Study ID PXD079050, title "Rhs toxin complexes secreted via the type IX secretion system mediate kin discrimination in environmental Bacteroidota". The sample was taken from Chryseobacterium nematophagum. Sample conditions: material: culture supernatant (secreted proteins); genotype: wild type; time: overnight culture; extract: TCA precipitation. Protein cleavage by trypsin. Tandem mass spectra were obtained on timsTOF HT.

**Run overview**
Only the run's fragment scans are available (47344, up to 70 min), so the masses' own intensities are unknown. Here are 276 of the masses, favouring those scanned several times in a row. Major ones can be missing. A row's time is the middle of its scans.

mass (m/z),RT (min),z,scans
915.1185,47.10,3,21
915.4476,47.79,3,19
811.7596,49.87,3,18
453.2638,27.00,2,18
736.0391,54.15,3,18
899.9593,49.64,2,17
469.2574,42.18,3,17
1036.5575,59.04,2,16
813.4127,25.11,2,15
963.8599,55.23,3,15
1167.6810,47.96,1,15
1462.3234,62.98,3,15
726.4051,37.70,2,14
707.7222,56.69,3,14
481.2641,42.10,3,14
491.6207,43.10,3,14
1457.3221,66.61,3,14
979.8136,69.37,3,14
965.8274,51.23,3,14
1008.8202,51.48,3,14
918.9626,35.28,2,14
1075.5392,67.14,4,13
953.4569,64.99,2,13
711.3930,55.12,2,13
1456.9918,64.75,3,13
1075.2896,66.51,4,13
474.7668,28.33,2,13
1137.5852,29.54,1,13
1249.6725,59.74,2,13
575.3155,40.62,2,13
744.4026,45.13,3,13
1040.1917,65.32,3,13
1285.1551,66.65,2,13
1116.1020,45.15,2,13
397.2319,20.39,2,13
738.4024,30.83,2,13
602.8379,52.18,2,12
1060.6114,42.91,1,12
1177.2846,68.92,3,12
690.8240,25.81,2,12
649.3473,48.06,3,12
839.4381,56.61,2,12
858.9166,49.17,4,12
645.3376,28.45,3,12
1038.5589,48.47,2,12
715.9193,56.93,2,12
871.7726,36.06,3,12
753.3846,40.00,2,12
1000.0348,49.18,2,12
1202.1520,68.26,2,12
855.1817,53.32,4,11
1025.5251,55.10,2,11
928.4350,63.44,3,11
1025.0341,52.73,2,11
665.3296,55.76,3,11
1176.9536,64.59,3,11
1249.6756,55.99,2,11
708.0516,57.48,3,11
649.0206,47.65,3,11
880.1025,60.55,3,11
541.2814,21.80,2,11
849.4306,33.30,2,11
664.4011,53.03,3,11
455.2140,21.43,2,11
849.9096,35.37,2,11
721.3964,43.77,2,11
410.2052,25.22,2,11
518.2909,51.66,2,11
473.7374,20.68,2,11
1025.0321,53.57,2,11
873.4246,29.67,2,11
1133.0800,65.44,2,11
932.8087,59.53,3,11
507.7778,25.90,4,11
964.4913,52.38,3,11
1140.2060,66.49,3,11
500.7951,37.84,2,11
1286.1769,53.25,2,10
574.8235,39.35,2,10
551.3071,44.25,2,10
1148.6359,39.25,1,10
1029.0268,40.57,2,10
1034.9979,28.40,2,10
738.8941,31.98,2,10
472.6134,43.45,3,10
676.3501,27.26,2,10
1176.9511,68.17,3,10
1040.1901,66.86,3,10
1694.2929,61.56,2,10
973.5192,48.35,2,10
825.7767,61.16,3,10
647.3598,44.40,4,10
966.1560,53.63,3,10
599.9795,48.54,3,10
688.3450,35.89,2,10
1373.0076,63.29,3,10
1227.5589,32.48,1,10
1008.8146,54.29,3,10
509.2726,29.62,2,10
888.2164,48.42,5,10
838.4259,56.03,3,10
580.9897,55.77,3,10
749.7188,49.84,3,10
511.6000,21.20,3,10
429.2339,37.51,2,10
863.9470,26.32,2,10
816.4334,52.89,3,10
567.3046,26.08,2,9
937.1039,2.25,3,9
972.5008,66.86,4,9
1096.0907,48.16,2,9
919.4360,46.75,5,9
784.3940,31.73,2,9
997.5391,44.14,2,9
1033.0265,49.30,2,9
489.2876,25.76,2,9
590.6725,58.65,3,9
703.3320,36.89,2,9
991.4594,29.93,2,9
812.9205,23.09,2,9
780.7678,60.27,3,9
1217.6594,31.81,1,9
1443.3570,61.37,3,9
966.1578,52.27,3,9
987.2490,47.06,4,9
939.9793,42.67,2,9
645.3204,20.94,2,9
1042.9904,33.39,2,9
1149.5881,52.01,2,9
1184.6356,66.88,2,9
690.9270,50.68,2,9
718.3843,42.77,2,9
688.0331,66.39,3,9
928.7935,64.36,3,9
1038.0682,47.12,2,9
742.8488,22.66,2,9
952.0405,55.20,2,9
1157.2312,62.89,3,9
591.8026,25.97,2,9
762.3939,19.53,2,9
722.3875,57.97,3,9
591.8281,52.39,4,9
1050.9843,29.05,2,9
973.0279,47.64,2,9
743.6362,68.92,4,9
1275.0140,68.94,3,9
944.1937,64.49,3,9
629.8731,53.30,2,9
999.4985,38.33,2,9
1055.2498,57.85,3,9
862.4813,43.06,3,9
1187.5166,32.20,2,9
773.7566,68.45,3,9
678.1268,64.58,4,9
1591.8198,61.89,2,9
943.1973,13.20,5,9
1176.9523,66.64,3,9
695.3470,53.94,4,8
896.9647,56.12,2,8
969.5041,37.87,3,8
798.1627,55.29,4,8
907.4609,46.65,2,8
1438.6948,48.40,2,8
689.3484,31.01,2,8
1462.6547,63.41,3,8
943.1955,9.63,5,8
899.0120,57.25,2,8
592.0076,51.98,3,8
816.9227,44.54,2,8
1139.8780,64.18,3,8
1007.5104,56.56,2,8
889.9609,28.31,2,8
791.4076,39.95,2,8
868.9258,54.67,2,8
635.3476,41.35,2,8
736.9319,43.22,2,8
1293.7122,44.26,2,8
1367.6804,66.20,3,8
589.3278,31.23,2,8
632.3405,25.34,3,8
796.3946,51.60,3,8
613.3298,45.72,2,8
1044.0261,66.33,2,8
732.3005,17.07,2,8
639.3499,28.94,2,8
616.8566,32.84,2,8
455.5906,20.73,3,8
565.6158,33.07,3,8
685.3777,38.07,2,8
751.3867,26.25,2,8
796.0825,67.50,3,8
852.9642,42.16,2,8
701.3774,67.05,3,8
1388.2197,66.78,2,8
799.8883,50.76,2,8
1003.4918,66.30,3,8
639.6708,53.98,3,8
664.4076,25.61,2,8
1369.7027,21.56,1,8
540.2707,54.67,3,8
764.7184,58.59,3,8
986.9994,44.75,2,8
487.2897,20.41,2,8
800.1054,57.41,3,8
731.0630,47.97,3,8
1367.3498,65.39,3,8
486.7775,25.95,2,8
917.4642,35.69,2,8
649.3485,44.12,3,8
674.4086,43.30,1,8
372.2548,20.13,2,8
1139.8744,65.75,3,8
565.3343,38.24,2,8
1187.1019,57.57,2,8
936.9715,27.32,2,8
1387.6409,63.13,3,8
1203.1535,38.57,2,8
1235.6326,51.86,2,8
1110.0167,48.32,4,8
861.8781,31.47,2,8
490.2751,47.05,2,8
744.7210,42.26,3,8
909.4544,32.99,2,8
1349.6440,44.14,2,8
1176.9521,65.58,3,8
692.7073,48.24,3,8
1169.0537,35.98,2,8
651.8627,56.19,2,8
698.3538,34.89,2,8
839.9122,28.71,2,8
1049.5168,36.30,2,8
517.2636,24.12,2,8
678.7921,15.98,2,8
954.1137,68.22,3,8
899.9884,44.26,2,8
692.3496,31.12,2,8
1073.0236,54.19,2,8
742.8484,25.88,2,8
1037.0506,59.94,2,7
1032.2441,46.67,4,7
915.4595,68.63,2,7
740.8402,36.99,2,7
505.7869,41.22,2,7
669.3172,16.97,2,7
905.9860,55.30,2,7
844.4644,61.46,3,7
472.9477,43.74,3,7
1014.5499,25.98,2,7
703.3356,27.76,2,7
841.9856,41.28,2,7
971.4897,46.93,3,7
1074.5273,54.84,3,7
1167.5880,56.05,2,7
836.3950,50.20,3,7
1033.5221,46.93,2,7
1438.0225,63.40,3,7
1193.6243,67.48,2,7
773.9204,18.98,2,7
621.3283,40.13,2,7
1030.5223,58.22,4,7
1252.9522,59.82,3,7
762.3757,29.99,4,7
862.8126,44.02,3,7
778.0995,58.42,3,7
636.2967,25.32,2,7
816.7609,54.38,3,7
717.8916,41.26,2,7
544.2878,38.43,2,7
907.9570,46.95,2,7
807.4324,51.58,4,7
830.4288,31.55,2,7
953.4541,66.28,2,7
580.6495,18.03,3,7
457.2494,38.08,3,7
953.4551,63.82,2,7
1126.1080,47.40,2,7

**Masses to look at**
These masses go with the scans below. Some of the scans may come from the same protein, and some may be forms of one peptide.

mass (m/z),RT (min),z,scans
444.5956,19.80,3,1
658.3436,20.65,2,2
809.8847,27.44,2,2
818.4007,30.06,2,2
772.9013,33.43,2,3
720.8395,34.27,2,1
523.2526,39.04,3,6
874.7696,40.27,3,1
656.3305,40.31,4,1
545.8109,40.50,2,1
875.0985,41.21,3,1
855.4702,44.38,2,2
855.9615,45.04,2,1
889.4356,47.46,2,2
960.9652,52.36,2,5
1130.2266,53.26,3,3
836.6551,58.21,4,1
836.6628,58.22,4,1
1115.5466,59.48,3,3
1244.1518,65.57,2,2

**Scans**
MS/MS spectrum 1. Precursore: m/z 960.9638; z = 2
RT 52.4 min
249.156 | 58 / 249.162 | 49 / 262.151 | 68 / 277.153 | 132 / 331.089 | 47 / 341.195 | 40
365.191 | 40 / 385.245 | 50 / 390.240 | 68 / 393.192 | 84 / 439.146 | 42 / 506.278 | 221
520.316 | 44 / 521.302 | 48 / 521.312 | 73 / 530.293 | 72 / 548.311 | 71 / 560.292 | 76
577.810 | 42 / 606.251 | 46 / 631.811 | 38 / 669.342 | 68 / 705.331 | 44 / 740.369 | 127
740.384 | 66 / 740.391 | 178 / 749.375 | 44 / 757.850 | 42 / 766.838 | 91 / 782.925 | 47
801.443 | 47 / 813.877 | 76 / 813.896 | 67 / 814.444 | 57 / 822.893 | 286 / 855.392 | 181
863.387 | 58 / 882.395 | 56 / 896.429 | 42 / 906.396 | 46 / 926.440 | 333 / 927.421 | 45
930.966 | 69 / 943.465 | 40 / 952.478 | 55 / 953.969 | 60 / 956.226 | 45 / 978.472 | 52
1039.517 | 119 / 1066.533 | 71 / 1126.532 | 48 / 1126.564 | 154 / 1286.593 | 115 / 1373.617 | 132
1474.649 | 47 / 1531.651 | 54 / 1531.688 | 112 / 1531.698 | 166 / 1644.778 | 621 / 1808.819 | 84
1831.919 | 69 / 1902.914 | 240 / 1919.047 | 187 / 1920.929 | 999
Proposed peptide: LYLGTSC[+57.0215]SLADAYLMSR
Estimated confidence: 99%
Peak labels: 262.151 [y2] | 393.192 [y3] | 506.278 [y4] | 669.342 [y5] | 740.369 [y6] | 855.392 [y7] | 926.440 [y8] | 1039.517 [y9] | 1126.564 [y10] | 1286.593 [y11] | 1373.617 [y12] | 1474.649 [y13] | 1531.688 [y14] | 1644.778 [y15] | 822.893 [y15(2+)] | 277.153 [b2] | 390.240 [b3] | 548.311 [b5] | 882.395 [b8] | 1066.533 [b10] | 813.877 [y15-H2O(2+)] | 530.293 [b5-H2O] | 249.162 [a2] | 520.316 [a5] | 1920.929 [precursor]

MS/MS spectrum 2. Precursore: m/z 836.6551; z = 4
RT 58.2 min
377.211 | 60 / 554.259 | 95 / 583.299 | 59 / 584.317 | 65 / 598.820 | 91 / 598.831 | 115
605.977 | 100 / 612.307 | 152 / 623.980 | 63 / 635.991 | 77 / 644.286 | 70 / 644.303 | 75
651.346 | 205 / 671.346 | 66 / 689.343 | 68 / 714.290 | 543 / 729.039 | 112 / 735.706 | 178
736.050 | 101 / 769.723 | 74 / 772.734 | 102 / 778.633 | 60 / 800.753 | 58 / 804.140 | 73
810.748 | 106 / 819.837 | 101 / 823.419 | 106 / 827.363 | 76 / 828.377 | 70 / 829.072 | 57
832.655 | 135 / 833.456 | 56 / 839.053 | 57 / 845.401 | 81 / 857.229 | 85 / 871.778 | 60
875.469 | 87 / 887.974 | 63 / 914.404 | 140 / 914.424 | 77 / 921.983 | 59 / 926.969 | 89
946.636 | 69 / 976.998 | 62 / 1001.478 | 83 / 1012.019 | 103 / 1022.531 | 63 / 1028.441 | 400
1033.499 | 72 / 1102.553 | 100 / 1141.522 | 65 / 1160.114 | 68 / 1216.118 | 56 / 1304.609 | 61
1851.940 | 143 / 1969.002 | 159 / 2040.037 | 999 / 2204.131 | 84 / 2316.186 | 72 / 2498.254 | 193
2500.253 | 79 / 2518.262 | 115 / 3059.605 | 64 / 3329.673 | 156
Proposed peptide: LTFNGDLAHLINSPSTTSVAYLNSLC[+57.0215]TDYR
Estimated confidence: 90%
Peak labels: 554.259 [y4] | 714.290 [y5] | 827.363 [y6] | 914.404 [y7] | 1028.441 [y8] | 1141.522 [y9] | 1304.609 [y10] | 1969.002 [b19] | 2040.037 [b20] | 2316.186 [b22] | 644.286 [y10-NH3(2+)] | 1851.940 [b18-H2O] | 926.969 [b18-NH3(2+)] | 1012.019 [b20-NH3(2+)] | 2500.253 [b24-NH3]

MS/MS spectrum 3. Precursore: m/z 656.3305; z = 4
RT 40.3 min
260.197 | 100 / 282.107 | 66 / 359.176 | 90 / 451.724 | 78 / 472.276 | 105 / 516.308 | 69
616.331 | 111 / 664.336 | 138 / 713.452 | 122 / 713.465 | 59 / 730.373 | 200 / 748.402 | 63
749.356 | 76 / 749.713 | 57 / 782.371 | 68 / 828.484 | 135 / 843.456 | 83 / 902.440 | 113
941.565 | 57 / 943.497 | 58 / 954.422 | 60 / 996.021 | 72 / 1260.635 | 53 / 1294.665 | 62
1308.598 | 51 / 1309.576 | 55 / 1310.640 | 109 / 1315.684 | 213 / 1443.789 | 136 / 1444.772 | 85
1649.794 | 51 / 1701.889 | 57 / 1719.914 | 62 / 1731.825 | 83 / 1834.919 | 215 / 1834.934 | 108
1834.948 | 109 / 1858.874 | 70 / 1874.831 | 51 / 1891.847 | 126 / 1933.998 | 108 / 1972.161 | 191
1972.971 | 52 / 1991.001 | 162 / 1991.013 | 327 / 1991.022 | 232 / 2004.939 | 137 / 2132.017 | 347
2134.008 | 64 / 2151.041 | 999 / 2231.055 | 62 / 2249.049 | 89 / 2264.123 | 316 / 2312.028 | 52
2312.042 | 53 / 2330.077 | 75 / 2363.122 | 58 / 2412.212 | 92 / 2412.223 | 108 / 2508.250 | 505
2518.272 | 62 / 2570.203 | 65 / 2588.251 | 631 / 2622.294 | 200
Proposed peptide: NPFIC[+57.0215]GVDEFKTQDKLNGSPDLK
Estimated confidence: 99%
Peak labels: 260.197 [y2] | 472.276 [y4] | 616.331 [y6] | 730.373 [y7] | 843.456 [y8] | 1315.684 [y12] | 1443.789 [y13] | 1719.914 [y15] | 1834.919 [y16] | 1933.998 [y17] | 1991.013 [y18] | 996.021 [y18(2+)] | 664.336 [y18(3+)] | 2264.123 [y20] | 2508.250 [y22] | 359.176 [b3] | 2151.041 [b19] | 2363.122 [b21] | 1701.889 [y15-H2O] | 1972.971 [y18-H2O] | 2134.008 [b19-NH3] | 2231.055 [b20-NH3] | 2622.294 [precursor]

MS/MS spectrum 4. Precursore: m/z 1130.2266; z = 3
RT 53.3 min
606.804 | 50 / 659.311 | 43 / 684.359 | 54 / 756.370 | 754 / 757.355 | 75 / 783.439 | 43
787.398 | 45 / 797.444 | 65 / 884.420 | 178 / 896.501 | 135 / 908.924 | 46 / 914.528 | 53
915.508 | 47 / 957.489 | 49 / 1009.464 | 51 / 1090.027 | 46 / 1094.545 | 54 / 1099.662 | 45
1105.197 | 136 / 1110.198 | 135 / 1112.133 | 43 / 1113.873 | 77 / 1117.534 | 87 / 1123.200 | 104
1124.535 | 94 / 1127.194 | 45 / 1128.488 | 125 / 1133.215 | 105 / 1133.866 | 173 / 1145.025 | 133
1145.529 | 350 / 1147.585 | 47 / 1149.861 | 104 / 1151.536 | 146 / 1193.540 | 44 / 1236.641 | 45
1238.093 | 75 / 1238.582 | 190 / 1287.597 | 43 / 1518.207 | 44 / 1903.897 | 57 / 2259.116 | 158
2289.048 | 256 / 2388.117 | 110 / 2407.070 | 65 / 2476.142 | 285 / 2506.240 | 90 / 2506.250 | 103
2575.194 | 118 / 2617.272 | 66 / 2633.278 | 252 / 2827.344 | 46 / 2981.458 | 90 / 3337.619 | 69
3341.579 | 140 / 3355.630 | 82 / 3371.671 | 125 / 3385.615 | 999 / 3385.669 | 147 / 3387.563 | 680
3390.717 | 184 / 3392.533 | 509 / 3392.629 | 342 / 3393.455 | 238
Proposed peptide: LTTIDGTLVSVGNTNSPNFNMTNLQPGTYYR
Estimated confidence: 90%
Peak labels: 659.311 [y5] | 756.370 [y6] | 884.420 [y7] | 606.804 [y10(2+)] | 2289.048 [y20] | 1145.025 [y20(2+)] | 2388.117 [y21] | 1238.093 [y22(2+)] | 1287.597 [y23(2+)] | 914.528 [b9] | 2633.278 [b25] | 1094.545 [y9-NH3] | 2827.344 [y26-H2O] | 684.359 [b7-H2O] | 797.444 [b8-H2O] | 896.501 [b9-H2O] | 1124.535 [precursor-NH3(3+)] | 1145.529 [y20(2+) M+1]

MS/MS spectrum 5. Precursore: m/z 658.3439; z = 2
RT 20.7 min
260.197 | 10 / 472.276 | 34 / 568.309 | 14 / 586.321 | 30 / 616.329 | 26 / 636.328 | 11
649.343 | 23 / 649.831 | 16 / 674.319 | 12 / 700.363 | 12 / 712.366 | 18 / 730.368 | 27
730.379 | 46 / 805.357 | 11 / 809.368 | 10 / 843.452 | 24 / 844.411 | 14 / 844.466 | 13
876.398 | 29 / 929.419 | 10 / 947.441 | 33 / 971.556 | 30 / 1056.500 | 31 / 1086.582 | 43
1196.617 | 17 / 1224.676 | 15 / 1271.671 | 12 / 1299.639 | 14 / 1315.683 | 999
Compared with scan 3, this peptide measures about 1306.62 Da lighter. The peaks in common include that scan's y2, y4, y6, y7 and y8. Moved by the same mass: that scan's b19 to 844.411 (b8 here), b21 to 1056.500 (b10 here).
Proposed peptide: TQDKLNGSPDLK
Estimated confidence: 99%
Peak labels: 260.197 [y2] | 472.276 [y4] | 616.329 [y6] | 730.368 [y7] | 843.452 [y8] | 971.556 [y9] | 1086.582 [y10] | 586.321 [b5] | 700.363 [b6] | 844.411 [b8] | 1056.500 [b10] | 712.366 [y7-H2O] | 1196.617 [y11-H2O] | 568.309 [b5-H2O] | 649.343 [precursor-H2O(2+)] | 649.831 [precursor-NH3(2+)] | 1315.683 [precursor]

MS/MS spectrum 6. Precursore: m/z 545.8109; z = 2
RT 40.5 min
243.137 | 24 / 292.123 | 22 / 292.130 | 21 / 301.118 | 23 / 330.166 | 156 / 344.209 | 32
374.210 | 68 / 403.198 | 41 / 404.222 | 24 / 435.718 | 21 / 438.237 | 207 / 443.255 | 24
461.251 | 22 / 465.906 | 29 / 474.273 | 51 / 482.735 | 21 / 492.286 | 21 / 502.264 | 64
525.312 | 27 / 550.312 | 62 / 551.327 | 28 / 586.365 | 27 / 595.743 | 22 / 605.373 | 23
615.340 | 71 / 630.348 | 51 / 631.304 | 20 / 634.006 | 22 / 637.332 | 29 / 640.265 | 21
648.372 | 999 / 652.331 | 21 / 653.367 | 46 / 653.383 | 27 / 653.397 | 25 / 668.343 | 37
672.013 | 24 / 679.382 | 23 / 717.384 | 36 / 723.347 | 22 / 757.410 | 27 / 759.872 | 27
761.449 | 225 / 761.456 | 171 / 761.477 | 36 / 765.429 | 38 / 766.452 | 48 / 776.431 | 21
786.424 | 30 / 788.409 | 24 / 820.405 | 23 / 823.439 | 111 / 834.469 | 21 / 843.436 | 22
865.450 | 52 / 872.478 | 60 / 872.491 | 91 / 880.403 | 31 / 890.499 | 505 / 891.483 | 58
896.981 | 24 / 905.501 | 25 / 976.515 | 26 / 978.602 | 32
Proposed peptide: SLQ[+0.9840]LPIYQK
Estimated confidence: 99%
Peak labels: 438.237 [y3] | 551.327 [y4] | 648.372 [y5] | 761.456 [y6] | 890.499 [y7] | 330.166 [b3] | 443.255 [b4] | 653.383 [b6] | 243.137 [int LQ[+0.9840]] | 292.130 [int YQ] | 374.210 [int PIY] | 502.264 [int PIYQ]

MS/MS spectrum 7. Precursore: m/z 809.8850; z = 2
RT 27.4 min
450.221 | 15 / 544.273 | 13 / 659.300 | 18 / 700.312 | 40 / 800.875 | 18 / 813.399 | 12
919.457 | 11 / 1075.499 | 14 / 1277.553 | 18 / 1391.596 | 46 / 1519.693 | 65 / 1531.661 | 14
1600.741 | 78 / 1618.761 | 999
Proposed peptide: VKNSDDFISYSESK
Estimated confidence: 99%
Peak labels: 450.221 [y4] | 700.312 [y6] | 813.399 [y7] | 1075.499 [y9] | 1277.553 [y11] | 1391.596 [y12] | 1519.693 [y13] | 544.273 [b5] | 659.300 [b6] | 919.457 [b8] | 800.875 [precursor-H2O(2+)] | 1618.761 [precursor]

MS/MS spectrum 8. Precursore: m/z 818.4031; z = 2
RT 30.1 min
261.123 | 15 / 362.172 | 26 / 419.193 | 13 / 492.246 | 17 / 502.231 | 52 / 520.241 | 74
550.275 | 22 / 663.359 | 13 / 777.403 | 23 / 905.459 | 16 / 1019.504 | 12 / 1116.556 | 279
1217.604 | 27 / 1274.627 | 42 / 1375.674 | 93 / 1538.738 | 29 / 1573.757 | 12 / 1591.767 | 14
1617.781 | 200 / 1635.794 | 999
Proposed peptide: PYTGTPNQNLNNFR
Estimated confidence: 99%
Peak labels: 550.275 [y4] | 663.359 [y5] | 777.403 [y6] | 905.459 [y7] | 1019.504 [y8] | 1116.556 [y9] | 1217.604 [y10] | 1274.627 [y11] | 1375.674 [y12] | 1538.738 [y13] | 261.123 [b2] | 362.172 [b3] | 419.193 [b4] | 520.241 [b5] | 502.231 [b5-H2O] | 492.246 [a5] | 1635.794 [precursor]

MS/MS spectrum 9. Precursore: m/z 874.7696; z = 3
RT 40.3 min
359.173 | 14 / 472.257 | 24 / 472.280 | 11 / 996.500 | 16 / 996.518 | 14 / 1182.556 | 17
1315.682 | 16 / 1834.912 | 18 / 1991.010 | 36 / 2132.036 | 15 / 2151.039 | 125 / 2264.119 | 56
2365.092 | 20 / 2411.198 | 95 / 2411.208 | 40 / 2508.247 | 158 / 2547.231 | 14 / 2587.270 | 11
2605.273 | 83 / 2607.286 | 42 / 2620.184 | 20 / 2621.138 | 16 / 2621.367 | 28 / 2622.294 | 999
The same neutral mass as scan 3, in a different charge state and at about the same time. Shared peaks include that scan's b3, b19, y4, y12, y16, y18, y20 and y22.
Proposed peptide: NPFIC[+57.0215]GVDEFKTQDKLNGSPDLK
Estimated confidence: 90%
Peak labels: 472.280 [y4] | 1315.682 [y12] | 1834.912 [y16] | 1991.010 [y18] | 2264.119 [y20] | 2411.198 [y21] | 2508.247 [y22] | 359.173 [b3] | 472.257 [b4] | 2151.039 [b19] | 2622.294 [precursor]

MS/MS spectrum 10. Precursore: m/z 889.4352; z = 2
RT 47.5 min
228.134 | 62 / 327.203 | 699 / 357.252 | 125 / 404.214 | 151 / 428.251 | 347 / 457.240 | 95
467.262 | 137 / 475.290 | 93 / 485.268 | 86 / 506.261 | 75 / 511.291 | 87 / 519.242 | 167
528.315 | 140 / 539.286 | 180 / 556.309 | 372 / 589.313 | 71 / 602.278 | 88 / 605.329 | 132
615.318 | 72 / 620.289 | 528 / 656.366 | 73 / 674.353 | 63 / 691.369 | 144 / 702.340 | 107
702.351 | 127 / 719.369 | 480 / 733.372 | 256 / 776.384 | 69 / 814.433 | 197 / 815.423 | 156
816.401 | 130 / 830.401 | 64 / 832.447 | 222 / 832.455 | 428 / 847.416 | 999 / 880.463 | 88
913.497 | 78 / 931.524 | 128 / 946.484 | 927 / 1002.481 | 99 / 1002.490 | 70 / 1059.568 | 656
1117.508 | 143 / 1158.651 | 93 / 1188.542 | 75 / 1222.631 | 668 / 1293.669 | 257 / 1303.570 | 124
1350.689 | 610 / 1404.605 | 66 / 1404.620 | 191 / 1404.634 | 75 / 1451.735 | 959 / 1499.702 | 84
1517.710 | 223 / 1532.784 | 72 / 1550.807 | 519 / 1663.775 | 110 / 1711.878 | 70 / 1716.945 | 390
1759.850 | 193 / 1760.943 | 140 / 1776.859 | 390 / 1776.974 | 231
Proposed peptide: IFLTDADWC[+57.0215]NNAPLK
Estimated confidence: 90%
Peak labels: 357.252 [y3] | 656.366 [y6] | 816.401 [y7] | 1002.481 [y8] | 1117.508 [y9] | 1188.542 [y10] | 1303.570 [y11] | 1404.620 [y12] | 1517.710 [y13] | 475.290 [b4] | 776.384 [b7] | 1499.702 [y13-H2O] | 1404.605 [b12-NH3]
Likely interfering peptide: NLVTGAYLVNITDEAGK [z=2] - 228.134 [b2] | 327.203 [b3] | 404.214 [y4] | 428.251 [b4] | 485.268 [b5] | 519.242 [y5] | 556.309 [b6] | 620.289 [y6] | 719.369 [b7] | 733.372 [y7] | 832.455 [b8] | 847.416 [y8] | 931.524 [b9] | 946.484 [y9] | 1059.568 [y10] | 1158.651 [b11] | 1222.631 [y11] | 1293.669 [y12] | 1350.689 [y13] | 1451.735 [y14] | 1550.807 [y15]

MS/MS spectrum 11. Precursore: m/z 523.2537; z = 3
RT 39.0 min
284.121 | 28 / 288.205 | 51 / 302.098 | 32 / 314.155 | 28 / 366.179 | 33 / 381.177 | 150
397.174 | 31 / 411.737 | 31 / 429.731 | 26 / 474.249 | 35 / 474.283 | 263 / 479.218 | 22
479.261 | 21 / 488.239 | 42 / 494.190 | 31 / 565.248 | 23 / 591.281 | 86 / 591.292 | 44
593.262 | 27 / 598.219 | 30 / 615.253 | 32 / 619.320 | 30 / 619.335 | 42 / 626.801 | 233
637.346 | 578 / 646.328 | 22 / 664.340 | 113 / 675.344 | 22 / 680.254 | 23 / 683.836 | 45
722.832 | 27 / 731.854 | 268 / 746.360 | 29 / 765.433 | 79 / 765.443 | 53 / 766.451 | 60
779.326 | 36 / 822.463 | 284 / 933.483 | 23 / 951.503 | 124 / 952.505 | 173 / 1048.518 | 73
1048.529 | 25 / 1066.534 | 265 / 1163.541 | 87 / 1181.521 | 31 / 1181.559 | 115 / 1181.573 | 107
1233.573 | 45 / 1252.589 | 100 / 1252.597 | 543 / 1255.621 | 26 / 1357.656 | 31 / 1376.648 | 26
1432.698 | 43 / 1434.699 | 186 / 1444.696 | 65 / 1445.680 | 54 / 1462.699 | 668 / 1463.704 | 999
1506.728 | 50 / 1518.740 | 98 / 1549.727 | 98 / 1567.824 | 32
Proposed peptide: TNASNEEGKYWLR
Estimated confidence: 99%
Peak labels: 288.205 [y2] | 474.283 [y3] | 637.346 [y4] | 765.443 [y5] | 822.463 [y6] | 411.737 [y6(2+)] | 951.503 [y7] | 619.335 [y4-H2O]

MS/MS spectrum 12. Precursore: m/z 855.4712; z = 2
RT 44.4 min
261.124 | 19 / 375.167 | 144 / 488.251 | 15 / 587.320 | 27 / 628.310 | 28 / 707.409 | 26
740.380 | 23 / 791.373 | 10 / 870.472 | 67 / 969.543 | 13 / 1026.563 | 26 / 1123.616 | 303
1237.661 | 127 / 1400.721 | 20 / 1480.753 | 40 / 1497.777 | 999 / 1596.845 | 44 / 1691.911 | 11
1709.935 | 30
Proposed peptide: IVPYNPGVYYQGIVK
Estimated confidence: 99%
Peak labels: 707.409 [y6] | 870.472 [y7] | 969.543 [y8] | 1026.563 [y9] | 1123.616 [y10] | 1237.661 [y11] | 1400.721 [y12] | 1497.777 [y13] | 1596.845 [y14] | 587.320 [b5] | 1480.753 [y13-NH3] | 1709.935 [precursor] | 261.124 [int PY] | 375.167 [int PYN] | 628.310 [int PYNPGV]

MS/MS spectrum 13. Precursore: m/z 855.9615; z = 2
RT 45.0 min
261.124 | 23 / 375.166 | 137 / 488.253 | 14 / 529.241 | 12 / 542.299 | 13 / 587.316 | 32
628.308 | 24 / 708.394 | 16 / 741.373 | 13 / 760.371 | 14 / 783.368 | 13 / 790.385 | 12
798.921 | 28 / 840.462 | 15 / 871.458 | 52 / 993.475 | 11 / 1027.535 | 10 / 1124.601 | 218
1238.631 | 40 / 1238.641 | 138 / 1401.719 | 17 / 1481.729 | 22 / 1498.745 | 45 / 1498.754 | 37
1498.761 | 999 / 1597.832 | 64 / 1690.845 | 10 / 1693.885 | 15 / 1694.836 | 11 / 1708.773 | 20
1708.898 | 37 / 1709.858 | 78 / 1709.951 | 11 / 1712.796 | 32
Relative to scan 12, the neutral mass is about 0.98 Da heavier. Shared peaks include scan 12's b5. Moved by the same mass: scan 12's y6 to 708.394, y7 to 871.458, y10 to 1124.601, y11 to 1238.641, y12 to 1401.719.
Proposed peptide: IVPYNPGVYYQ[+0.9840]GIVK
Estimated confidence: 90%
Peak labels: 708.394 [y6] | 871.458 [y7] | 1124.601 [y10] | 1238.641 [y11] | 1401.719 [y12] | 1498.761 [y13] | 1597.832 [y14] | 587.316 [b5] | 840.462 [b8] | 1481.729 [y13-NH3] | 741.373 [y13-NH3(2+)] | 261.124 [int PY] | 375.166 [int PYN] | 529.241 [int PYNPG] | 628.308 [int PYNPGV]

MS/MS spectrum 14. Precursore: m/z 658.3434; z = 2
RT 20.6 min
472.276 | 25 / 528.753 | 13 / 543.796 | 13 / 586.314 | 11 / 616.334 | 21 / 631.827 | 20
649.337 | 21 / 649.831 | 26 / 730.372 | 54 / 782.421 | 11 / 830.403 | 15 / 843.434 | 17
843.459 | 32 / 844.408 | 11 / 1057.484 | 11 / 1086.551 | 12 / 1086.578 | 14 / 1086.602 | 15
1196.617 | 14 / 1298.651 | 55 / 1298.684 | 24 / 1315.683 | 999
Same precursor as scan 5 and at about the same time. The peaks in common include scan 5's b5, b8, y4, y6, y7, y8 and y10.
Proposed peptide: TQDKLNGSPDLK
Estimated confidence: 99%
Peak labels: 472.276 [y4] | 616.334 [y6] | 730.372 [y7] | 843.459 [y8] | 1086.578 [y10] | 543.796 [y10(2+)] | 586.314 [b5] | 844.408 [b8] | 528.753 [b10(2+)] | 1196.617 [y11-H2O] | 649.337 [precursor-H2O(2+)] | 649.831 [precursor-NH3(2+)] | 1315.683 [precursor]

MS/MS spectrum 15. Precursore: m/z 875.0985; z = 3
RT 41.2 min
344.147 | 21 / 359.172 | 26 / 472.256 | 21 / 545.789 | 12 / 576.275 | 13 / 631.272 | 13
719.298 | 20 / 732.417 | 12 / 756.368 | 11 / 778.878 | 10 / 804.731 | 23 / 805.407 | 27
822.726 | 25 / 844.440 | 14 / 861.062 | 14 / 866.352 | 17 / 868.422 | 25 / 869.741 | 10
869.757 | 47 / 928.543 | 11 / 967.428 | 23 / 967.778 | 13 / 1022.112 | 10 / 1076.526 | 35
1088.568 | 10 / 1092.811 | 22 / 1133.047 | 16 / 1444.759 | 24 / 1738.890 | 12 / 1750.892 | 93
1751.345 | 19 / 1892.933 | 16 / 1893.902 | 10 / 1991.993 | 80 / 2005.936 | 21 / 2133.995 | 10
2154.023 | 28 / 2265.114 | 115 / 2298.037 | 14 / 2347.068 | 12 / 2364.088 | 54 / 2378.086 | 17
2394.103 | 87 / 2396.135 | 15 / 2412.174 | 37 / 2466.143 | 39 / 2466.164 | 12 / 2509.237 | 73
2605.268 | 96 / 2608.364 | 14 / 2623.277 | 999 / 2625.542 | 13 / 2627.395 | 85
Compared with scan 3, this peptide measures about 0.98 Da heavier. Shared peaks include that scan's b3. Shifted by that mass: that scan's b21 to 2364.088, y8 to 844.440, y13 to 1444.759, y18 to 1991.993, y20 to 2265.114.
Proposed peptide: NPFIC[+57.0215]GVDEFKTQDKLN[+0.9840]GSPDLK
Estimated confidence: 75%
Peak labels: 844.440 [y8] | 1444.759 [y13] | 1991.993 [y18] | 1076.526 [y19(2+)] | 2265.114 [y20] | 1133.047 [y20(2+)] | 2412.174 [y21] | 804.731 [y21(3+)] | 2509.237 [y22] | 359.172 [b3] | 472.256 [b4] | 1892.933 [b16] | 2364.088 [b21] | 2133.995 [b19-H2O] | 2347.068 [b21-NH3] | 2623.277 [precursor] | 344.147 [int VDE]

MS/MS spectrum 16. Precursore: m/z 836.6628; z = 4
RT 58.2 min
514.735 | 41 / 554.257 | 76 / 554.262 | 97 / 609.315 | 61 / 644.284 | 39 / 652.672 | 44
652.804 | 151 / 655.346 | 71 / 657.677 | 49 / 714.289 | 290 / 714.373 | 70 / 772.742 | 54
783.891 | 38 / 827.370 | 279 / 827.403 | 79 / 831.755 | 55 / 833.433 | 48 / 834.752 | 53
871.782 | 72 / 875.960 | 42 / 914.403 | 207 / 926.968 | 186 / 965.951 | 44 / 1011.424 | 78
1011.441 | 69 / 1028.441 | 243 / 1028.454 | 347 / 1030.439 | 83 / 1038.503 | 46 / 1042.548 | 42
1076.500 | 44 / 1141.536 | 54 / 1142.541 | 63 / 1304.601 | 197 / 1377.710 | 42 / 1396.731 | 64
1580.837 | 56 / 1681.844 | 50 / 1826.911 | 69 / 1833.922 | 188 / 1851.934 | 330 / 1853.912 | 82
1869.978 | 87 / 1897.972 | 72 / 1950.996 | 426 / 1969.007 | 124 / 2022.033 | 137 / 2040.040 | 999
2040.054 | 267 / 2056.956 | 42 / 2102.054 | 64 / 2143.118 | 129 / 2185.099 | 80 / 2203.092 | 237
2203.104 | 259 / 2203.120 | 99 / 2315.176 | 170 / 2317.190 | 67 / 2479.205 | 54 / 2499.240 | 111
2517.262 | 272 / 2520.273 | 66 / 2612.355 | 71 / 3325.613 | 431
The same precursor as scan 2 and at about the same time. The peaks in common include that scan's b20, y4, y5, y6, y7, y8, y9 and y10.
Proposed peptide: LTFNGDLAHLINSPSTTSVAYLNSLC[+57.0215]TDYR
Estimated confidence: 90%
Peak labels: 554.257 [y4] | 714.289 [y5] | 827.370 [y6] | 914.403 [y7] | 1028.441 [y8] | 514.735 [y8(2+)] | 1141.536 [y9] | 1304.601 [y10] | 652.804 [y10(2+)] | 655.346 [b12(2+)] | 1396.731 [b13] | 1580.837 [b15] | 1681.844 [b16] | 1969.007 [b19] | 2040.040 [b20] | 2203.104 [b21] | 2517.262 [b24] | 1011.424 [y8-NH3] | 644.284 [y10-NH3(2+)] | 965.951 [y17-NH3(2+)] | 1851.934 [b18-H2O] | 926.968 [b18-NH3(2+)] | 1950.996 [b19-H2O] | 2022.033 [b20-H2O] | 2185.099 [b21-H2O] | 2499.240 [b24-H2O] | 2612.355 [b25-H2O] | 1142.541 [y9 M+1]

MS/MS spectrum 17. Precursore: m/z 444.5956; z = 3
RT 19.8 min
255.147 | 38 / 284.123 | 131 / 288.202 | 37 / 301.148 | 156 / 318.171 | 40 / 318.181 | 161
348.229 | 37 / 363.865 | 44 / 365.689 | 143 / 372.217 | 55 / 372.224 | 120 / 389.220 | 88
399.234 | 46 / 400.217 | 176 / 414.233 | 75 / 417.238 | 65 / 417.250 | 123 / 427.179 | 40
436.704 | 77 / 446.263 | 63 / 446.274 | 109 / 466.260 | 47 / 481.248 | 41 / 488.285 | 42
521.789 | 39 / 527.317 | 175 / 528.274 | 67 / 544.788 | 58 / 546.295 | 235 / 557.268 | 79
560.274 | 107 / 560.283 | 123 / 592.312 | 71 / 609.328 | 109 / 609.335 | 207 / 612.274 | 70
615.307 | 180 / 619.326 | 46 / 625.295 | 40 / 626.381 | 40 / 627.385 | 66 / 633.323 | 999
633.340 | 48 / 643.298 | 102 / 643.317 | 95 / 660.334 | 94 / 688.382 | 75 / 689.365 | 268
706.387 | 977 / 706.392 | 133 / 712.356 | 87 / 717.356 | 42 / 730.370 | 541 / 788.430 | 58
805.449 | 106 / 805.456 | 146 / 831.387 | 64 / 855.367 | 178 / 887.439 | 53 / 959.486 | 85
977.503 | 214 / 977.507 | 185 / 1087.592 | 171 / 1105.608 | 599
Proposed peptide: LIKGDVPYKGNK
Estimated confidence: 99%
Peak labels: 318.181 [y3] | 446.274 [y4] | 609.335 [y5] | 706.387 [y6] | 805.456 [y7] | 977.503 [y9] | 1105.608 [y10] | 527.317 [b5] | 626.381 [b6] | 301.148 [y3-NH3] | 592.312 [y5-NH3] | 689.365 [y6-NH3] | 788.430 [y7-NH3] | 959.486 [y9-H2O] | 1087.592 [y10-H2O] | 544.788 [y10-NH3(2+)] | 389.220 [int PYK] | 400.217 [int KGDV] | 414.233 [int IKGD] | 488.285 [int VPYK] | 560.283 [int PYKGN]

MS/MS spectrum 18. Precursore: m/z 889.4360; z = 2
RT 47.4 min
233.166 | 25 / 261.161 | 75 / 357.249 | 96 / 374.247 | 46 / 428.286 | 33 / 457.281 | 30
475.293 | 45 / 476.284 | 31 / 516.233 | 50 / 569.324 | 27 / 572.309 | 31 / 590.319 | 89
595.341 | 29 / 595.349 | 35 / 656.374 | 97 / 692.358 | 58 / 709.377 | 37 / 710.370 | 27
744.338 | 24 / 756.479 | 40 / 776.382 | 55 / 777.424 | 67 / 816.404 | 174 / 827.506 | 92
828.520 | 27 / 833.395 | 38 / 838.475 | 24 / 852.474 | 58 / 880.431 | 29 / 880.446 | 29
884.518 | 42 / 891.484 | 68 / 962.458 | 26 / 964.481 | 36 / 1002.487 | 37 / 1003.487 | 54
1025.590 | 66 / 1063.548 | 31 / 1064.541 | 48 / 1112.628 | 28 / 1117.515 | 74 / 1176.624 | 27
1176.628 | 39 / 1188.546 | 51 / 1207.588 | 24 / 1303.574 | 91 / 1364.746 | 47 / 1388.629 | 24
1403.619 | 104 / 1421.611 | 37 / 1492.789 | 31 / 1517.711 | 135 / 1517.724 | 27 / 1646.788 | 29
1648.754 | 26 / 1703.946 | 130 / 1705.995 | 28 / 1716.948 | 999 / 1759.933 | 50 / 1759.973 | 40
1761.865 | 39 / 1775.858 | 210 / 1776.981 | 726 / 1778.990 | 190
The same precursor as scan 10 and at about the same time. The peaks in common include scan 10's y3, y6, y7, y8, y9, y10, y11 and y13.
Proposed peptide: IFLTDADWC[+57.0215]NNAPLK
Estimated confidence: 99%
Peak labels: 357.249 [y3] | 428.286 [y4] | 656.374 [y6] | 816.404 [y7] | 1002.487 [y8] | 1117.515 [y9] | 1188.546 [y10] | 1303.574 [y11] | 1517.711 [y13] | 261.161 [b2] | 374.247 [b3] | 475.293 [b4] | 590.319 [b5] | 776.382 [b7] | 962.458 [b8] | 1421.611 [b12] | 1646.788 [y14-H2O] | 457.281 [b4-H2O] | 572.309 [b5-H2O] | 1403.619 [b12-H2O] | 233.166 [a2] | 880.431 [precursor-H2O(2+)]

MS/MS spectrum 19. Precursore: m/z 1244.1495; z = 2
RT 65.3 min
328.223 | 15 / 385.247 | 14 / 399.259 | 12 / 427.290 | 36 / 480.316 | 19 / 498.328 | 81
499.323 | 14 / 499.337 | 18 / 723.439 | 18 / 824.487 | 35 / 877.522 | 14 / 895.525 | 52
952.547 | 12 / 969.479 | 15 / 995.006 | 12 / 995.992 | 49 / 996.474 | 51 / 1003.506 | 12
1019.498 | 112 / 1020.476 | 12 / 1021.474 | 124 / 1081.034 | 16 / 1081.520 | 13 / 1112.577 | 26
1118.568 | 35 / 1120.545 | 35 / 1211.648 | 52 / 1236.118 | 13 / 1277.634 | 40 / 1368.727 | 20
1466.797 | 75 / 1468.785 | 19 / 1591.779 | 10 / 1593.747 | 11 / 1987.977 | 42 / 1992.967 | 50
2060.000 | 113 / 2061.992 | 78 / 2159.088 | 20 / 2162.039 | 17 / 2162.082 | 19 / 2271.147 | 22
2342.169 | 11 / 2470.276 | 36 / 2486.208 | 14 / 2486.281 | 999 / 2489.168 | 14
Proposed peptide: none found
Seems to contain ions of: TLIVAPQTAGC[+57.0215]VGVVPM[+15.9949]QC[+57.0215]LQVK [z=2] - 328.223 [b3] | 427.290 [b4] | 498.328 [b5] | 723.439 [b7] | 824.487 [b8] | 895.525 [b9] | 952.547 [b10] | 1019.498 [y8] | 1112.577 [b11] | 1118.568 [y9] | 1211.648 [b12] | 1466.797 [b15] | 1987.977 [y18]

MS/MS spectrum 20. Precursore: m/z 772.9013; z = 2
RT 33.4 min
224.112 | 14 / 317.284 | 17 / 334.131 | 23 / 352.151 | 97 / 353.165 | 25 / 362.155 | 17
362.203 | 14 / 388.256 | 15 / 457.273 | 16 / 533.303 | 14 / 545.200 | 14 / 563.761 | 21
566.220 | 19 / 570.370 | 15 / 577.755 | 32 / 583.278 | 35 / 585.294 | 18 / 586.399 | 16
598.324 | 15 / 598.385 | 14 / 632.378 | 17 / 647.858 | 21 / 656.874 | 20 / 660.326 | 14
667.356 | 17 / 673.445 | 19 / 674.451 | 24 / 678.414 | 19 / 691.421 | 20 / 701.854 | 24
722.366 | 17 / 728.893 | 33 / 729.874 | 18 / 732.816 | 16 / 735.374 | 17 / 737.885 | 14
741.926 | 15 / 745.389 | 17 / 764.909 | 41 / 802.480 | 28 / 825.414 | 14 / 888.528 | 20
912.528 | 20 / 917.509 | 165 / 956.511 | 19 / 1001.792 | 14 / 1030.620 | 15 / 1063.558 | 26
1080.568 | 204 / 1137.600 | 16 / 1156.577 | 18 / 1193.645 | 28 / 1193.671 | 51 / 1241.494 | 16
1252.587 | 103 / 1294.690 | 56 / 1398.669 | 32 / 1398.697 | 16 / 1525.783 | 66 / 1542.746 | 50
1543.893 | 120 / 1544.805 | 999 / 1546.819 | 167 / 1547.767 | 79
Proposed peptide: SYTIYDESGRLIK
Estimated confidence: 99%
Peak labels: 586.399 [y5] | 673.445 [y6] | 802.480 [y7] | 917.509 [y8] | 1080.568 [y9] | 1193.645 [y10] | 1294.690 [y11] | 647.858 [y11(2+)] | 352.151 [b3] | 1398.697 [b12] | 1063.558 [y9-NH3] | 577.755 [b10-H2O(2+)] | 1544.805 [precursor]

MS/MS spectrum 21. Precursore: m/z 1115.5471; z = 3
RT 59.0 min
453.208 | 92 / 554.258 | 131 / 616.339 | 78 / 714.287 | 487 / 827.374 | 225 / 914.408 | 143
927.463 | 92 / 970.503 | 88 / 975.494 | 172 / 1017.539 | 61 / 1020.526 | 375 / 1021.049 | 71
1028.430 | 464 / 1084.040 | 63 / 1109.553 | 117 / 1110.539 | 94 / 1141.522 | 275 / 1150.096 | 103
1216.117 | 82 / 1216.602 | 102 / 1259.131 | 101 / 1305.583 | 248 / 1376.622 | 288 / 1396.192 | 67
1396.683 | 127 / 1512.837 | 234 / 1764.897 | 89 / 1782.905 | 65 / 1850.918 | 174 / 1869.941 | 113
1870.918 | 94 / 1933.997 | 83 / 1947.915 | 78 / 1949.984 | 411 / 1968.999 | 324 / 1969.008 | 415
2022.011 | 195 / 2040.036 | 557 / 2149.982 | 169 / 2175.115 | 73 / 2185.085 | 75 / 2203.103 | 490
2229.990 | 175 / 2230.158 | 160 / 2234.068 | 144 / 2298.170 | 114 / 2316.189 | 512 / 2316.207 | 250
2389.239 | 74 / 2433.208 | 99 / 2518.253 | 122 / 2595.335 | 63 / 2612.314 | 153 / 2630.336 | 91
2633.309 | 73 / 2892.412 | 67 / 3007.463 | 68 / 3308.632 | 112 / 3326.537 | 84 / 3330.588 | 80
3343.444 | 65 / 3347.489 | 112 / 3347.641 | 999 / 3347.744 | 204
Compared with scan 16, the neutral mass is about 1.00 Da heavier. The peaks in common include scan 16's b19, b20, b21, y4, y5, y6 and y7. Shifted by that mass: that scan's b24 to 2518.253, y10 to 1305.583.
Proposed peptide: LTFNGDLAHLINSPSTTSVAYLN[+0.9840]SLC[+57.0215]TDYR
Estimated confidence: 60%
Peak labels: 453.208 [y3] | 554.258 [y4] | 714.287 [y5] | 827.374 [y6] | 914.408 [y7] | 1305.583 [y10] | 1376.622 [y11] | 2149.982 [y19] | 1782.905 [b17] | 1869.941 [b18] | 1968.999 [b19] | 2040.036 [b20] | 1020.526 [b20(2+)] | 2203.103 [b21] | 2316.189 [b22] | 1216.117 [b23(2+)] | 2518.253 [b24] | 1396.192 [b26(2+)] | 2892.412 [b27] | 3007.463 [b28] | 1764.897 [b17-H2O] | 2022.011 [b20-H2O] | 2185.085 [b21-H2O] | 2298.170 [b22-H2O] | 1150.096 [b22-NH3(2+)] | 2175.115 [a21] | 1109.553 [precursor-H2O(3+)] | 1396.683 [b26(2+) M+1]

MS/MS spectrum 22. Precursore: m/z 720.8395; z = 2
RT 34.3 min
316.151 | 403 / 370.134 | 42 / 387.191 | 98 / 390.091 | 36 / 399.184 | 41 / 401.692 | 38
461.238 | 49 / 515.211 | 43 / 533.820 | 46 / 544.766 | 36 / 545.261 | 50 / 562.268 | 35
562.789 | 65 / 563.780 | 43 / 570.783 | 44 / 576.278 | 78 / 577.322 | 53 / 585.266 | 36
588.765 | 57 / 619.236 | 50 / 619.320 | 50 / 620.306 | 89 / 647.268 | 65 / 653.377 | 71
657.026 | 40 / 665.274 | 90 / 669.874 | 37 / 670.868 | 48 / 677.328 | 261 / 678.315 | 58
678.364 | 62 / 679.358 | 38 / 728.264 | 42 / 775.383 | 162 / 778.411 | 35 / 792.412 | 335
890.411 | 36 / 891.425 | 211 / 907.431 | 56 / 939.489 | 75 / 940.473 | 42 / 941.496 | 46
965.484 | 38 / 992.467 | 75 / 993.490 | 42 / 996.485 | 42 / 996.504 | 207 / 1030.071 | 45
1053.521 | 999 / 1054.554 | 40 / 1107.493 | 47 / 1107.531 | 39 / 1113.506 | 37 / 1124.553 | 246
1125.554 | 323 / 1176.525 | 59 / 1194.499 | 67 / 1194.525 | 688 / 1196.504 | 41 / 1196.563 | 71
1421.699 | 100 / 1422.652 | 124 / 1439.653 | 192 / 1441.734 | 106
Proposed peptide: FVSDTDVTDAGWK
Estimated confidence: 99%
Peak labels: 576.278 [y5] | 677.328 [y6] | 891.425 [y8] | 992.467 [y9] | 1107.493 [y10] | 1194.525 [y11] | 665.274 [b6] | 1176.525 [y11-H2O] | 588.765 [y11-H2O(2+)] | 647.268 [b6-H2O]
Likely interfering peptide: SDLAGGFNTDTTLK [z=2] - 316.151 [b3] | 577.322 [y5] | 678.364 [y6] | 792.412 [y7] | 996.504 [y9] | 1053.521 [y10] | 1124.553 [y11]

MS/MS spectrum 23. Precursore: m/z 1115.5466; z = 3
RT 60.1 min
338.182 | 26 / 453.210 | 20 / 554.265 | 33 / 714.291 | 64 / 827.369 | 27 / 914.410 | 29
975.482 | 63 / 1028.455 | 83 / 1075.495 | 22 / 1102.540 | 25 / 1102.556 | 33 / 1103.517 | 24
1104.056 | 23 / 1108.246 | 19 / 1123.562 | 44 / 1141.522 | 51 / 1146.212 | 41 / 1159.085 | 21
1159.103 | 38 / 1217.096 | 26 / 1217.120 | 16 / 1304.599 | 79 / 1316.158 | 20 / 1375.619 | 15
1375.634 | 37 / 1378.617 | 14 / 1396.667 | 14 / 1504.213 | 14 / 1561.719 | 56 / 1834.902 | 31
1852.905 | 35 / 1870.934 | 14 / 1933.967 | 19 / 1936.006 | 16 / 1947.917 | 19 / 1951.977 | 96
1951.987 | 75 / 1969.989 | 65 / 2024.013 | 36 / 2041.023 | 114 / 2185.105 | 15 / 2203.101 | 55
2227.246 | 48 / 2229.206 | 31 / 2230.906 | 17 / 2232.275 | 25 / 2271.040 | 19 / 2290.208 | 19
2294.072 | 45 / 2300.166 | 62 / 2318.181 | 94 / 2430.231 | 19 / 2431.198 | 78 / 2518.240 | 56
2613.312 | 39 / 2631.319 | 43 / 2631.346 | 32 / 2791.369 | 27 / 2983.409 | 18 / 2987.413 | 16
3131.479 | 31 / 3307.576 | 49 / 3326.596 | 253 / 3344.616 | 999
Proposed peptide: LTFN[+0.9840]GDLAHLINSPSTTSVAYLNSLC[+57.0215]TDYR
Estimated confidence: 45%
Other candidates: LTFNGDLAHLIN[+0.9840]SPSTTSVAYLNSLC[+57.0215]TDYR - 30%
Too few site-determining ions to place the modification firmly.
Peak labels under the best match: 338.182 [y2] | 453.210 [y3] | 554.265 [y4] | 714.291 [y5] | 827.369 [y6] | 914.410 [y7] | 1028.455 [y8] | 1141.522 [y9] | 1304.599 [y10] | 1375.634 [y11] | 1561.719 [y13] | 1947.917 [y17] | 2983.409 [y27] | 1870.934 [b18] | 1969.989 [b19] | 2041.023 [b20] | 1102.540 [b21(2+)] | 1159.085 [b22(2+)] | 2431.198 [b23] | 2518.240 [b24] | 2631.319 [b25] | 1316.158 [b25(2+)] | 2791.369 [b26] | 1504.213 [b28(2+)] | 1852.905 [b18-H2O] | 1951.977 [b19-H2O] | 2024.013 [b20-NH3] | 2300.166 [b22-NH3] | 2613.312 [b25-H2O] | 3344.616 [precursor]

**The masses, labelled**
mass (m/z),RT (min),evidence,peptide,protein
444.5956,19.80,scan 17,LIKGDVPYKGNK,T9SS C-terminal target domain-containing protein (A0A3M7L6U2)
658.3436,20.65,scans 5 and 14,TQDKLNGSPDLK,T9SS C-terminal target domain-containing protein (A0A3M7L6U2)
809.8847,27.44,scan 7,VKNSDDFISYSESK,T9SS C-terminal target domain-containing protein (A0A3M7L6U2)
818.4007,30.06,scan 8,PYTGTPNQNLNNFR,T9SS C-terminal target domain-containing protein (A0A3M7L6U2)
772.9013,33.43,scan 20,SYTIYDESGRLIK,T9SS C-terminal target domain-containing protein (A0A3M7L6U2)
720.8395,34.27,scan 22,FVSDTDVTDAGWK,T9SS C-terminal target domain-containing protein (A0A3M7L6U2)
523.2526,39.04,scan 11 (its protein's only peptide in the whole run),TNASNEEGKYWLR,T9SS C-terminal target domain-containing protein (A0A3M7TID4) (rests on one peptide)
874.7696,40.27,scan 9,NPFIC[+57.0215]GVDEFKTQDKLNGSPDLK,T9SS C-terminal target domain-containing protein (A0A3M7L6U2)
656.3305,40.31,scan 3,NPFIC[+57.0215]GVDEFKTQDKLNGSPDLK,T9SS C-terminal target domain-containing protein (A0A3M7L6U2)
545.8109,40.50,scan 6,SLQ[+0.9840]LPIYQK,T9SS C-terminal target domain-containing protein (A0A3M7L6U2)
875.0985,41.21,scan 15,NPFIC[+57.0215]GVDEFKTQDKLN[+0.9840]GSPDLK (uncertain),"T9SS C-terminal target domain-containing protein (A0A3M7L6U2), if the peptide is right"
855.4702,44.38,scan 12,IVPYNPGVYYQGIVK,T9SS C-terminal target domain-containing protein (A0A3M7L6U2)
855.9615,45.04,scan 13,IVPYNPGVYYQ[+0.9840]GIVK,T9SS C-terminal target domain-containing protein (A0A3M7L6U2)
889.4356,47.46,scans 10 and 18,IFLTDADWC[+57.0215]NNAPLK,T9SS C-terminal target domain-containing protein (A0A3M7L6U2)
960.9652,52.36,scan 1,LYLGTSC[+57.0215]SLADAYLMSR,T9SS C-terminal target domain-containing protein (A0A3M7L6U2)
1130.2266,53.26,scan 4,LTTIDGTLVSVGNTNSPNFNMTNLQPGTYYR,T9SS C-terminal target domain-containing protein (A0A3M7L6U2)
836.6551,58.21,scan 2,LTFNGDLAHLINSPSTTSVAYLNSLC[+57.0215]TDYR,T9SS C-terminal target domain-containing protein (A0A3M7L6U2)
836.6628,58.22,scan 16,LTFNGDLAHLINSPSTTSVAYLNSLC[+57.0215]TDYR,T9SS C-terminal target domain-containing protein (A0A3M7L6U2)
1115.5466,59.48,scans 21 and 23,LTFNGDLAHLINSPSTTSVAYLN[+0.9840]SLC[+57.0215]TDYR (uncertain),"T9SS C-terminal target domain-containing protein (A0A3M7L6U2), if the peptide is right"
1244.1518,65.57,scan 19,unassigned,-

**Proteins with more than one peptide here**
- Scans 1, 2, 3, 4, 5, 6, 7, 8, 9, 10, 12, 13, 14, 16, 17, 18, 20 and 22: 13 peptides of T9SS C-terminal target domain-containing protein (D1632_11810, A0A3M7L6U2). These scans cover residues 51-59, 120-134, 167-180, 185-207, 276-289, 293-322, 470-532, 616-628 and 669-690 of its 721 residues. Scans 15, 21 and 23 may belong here too.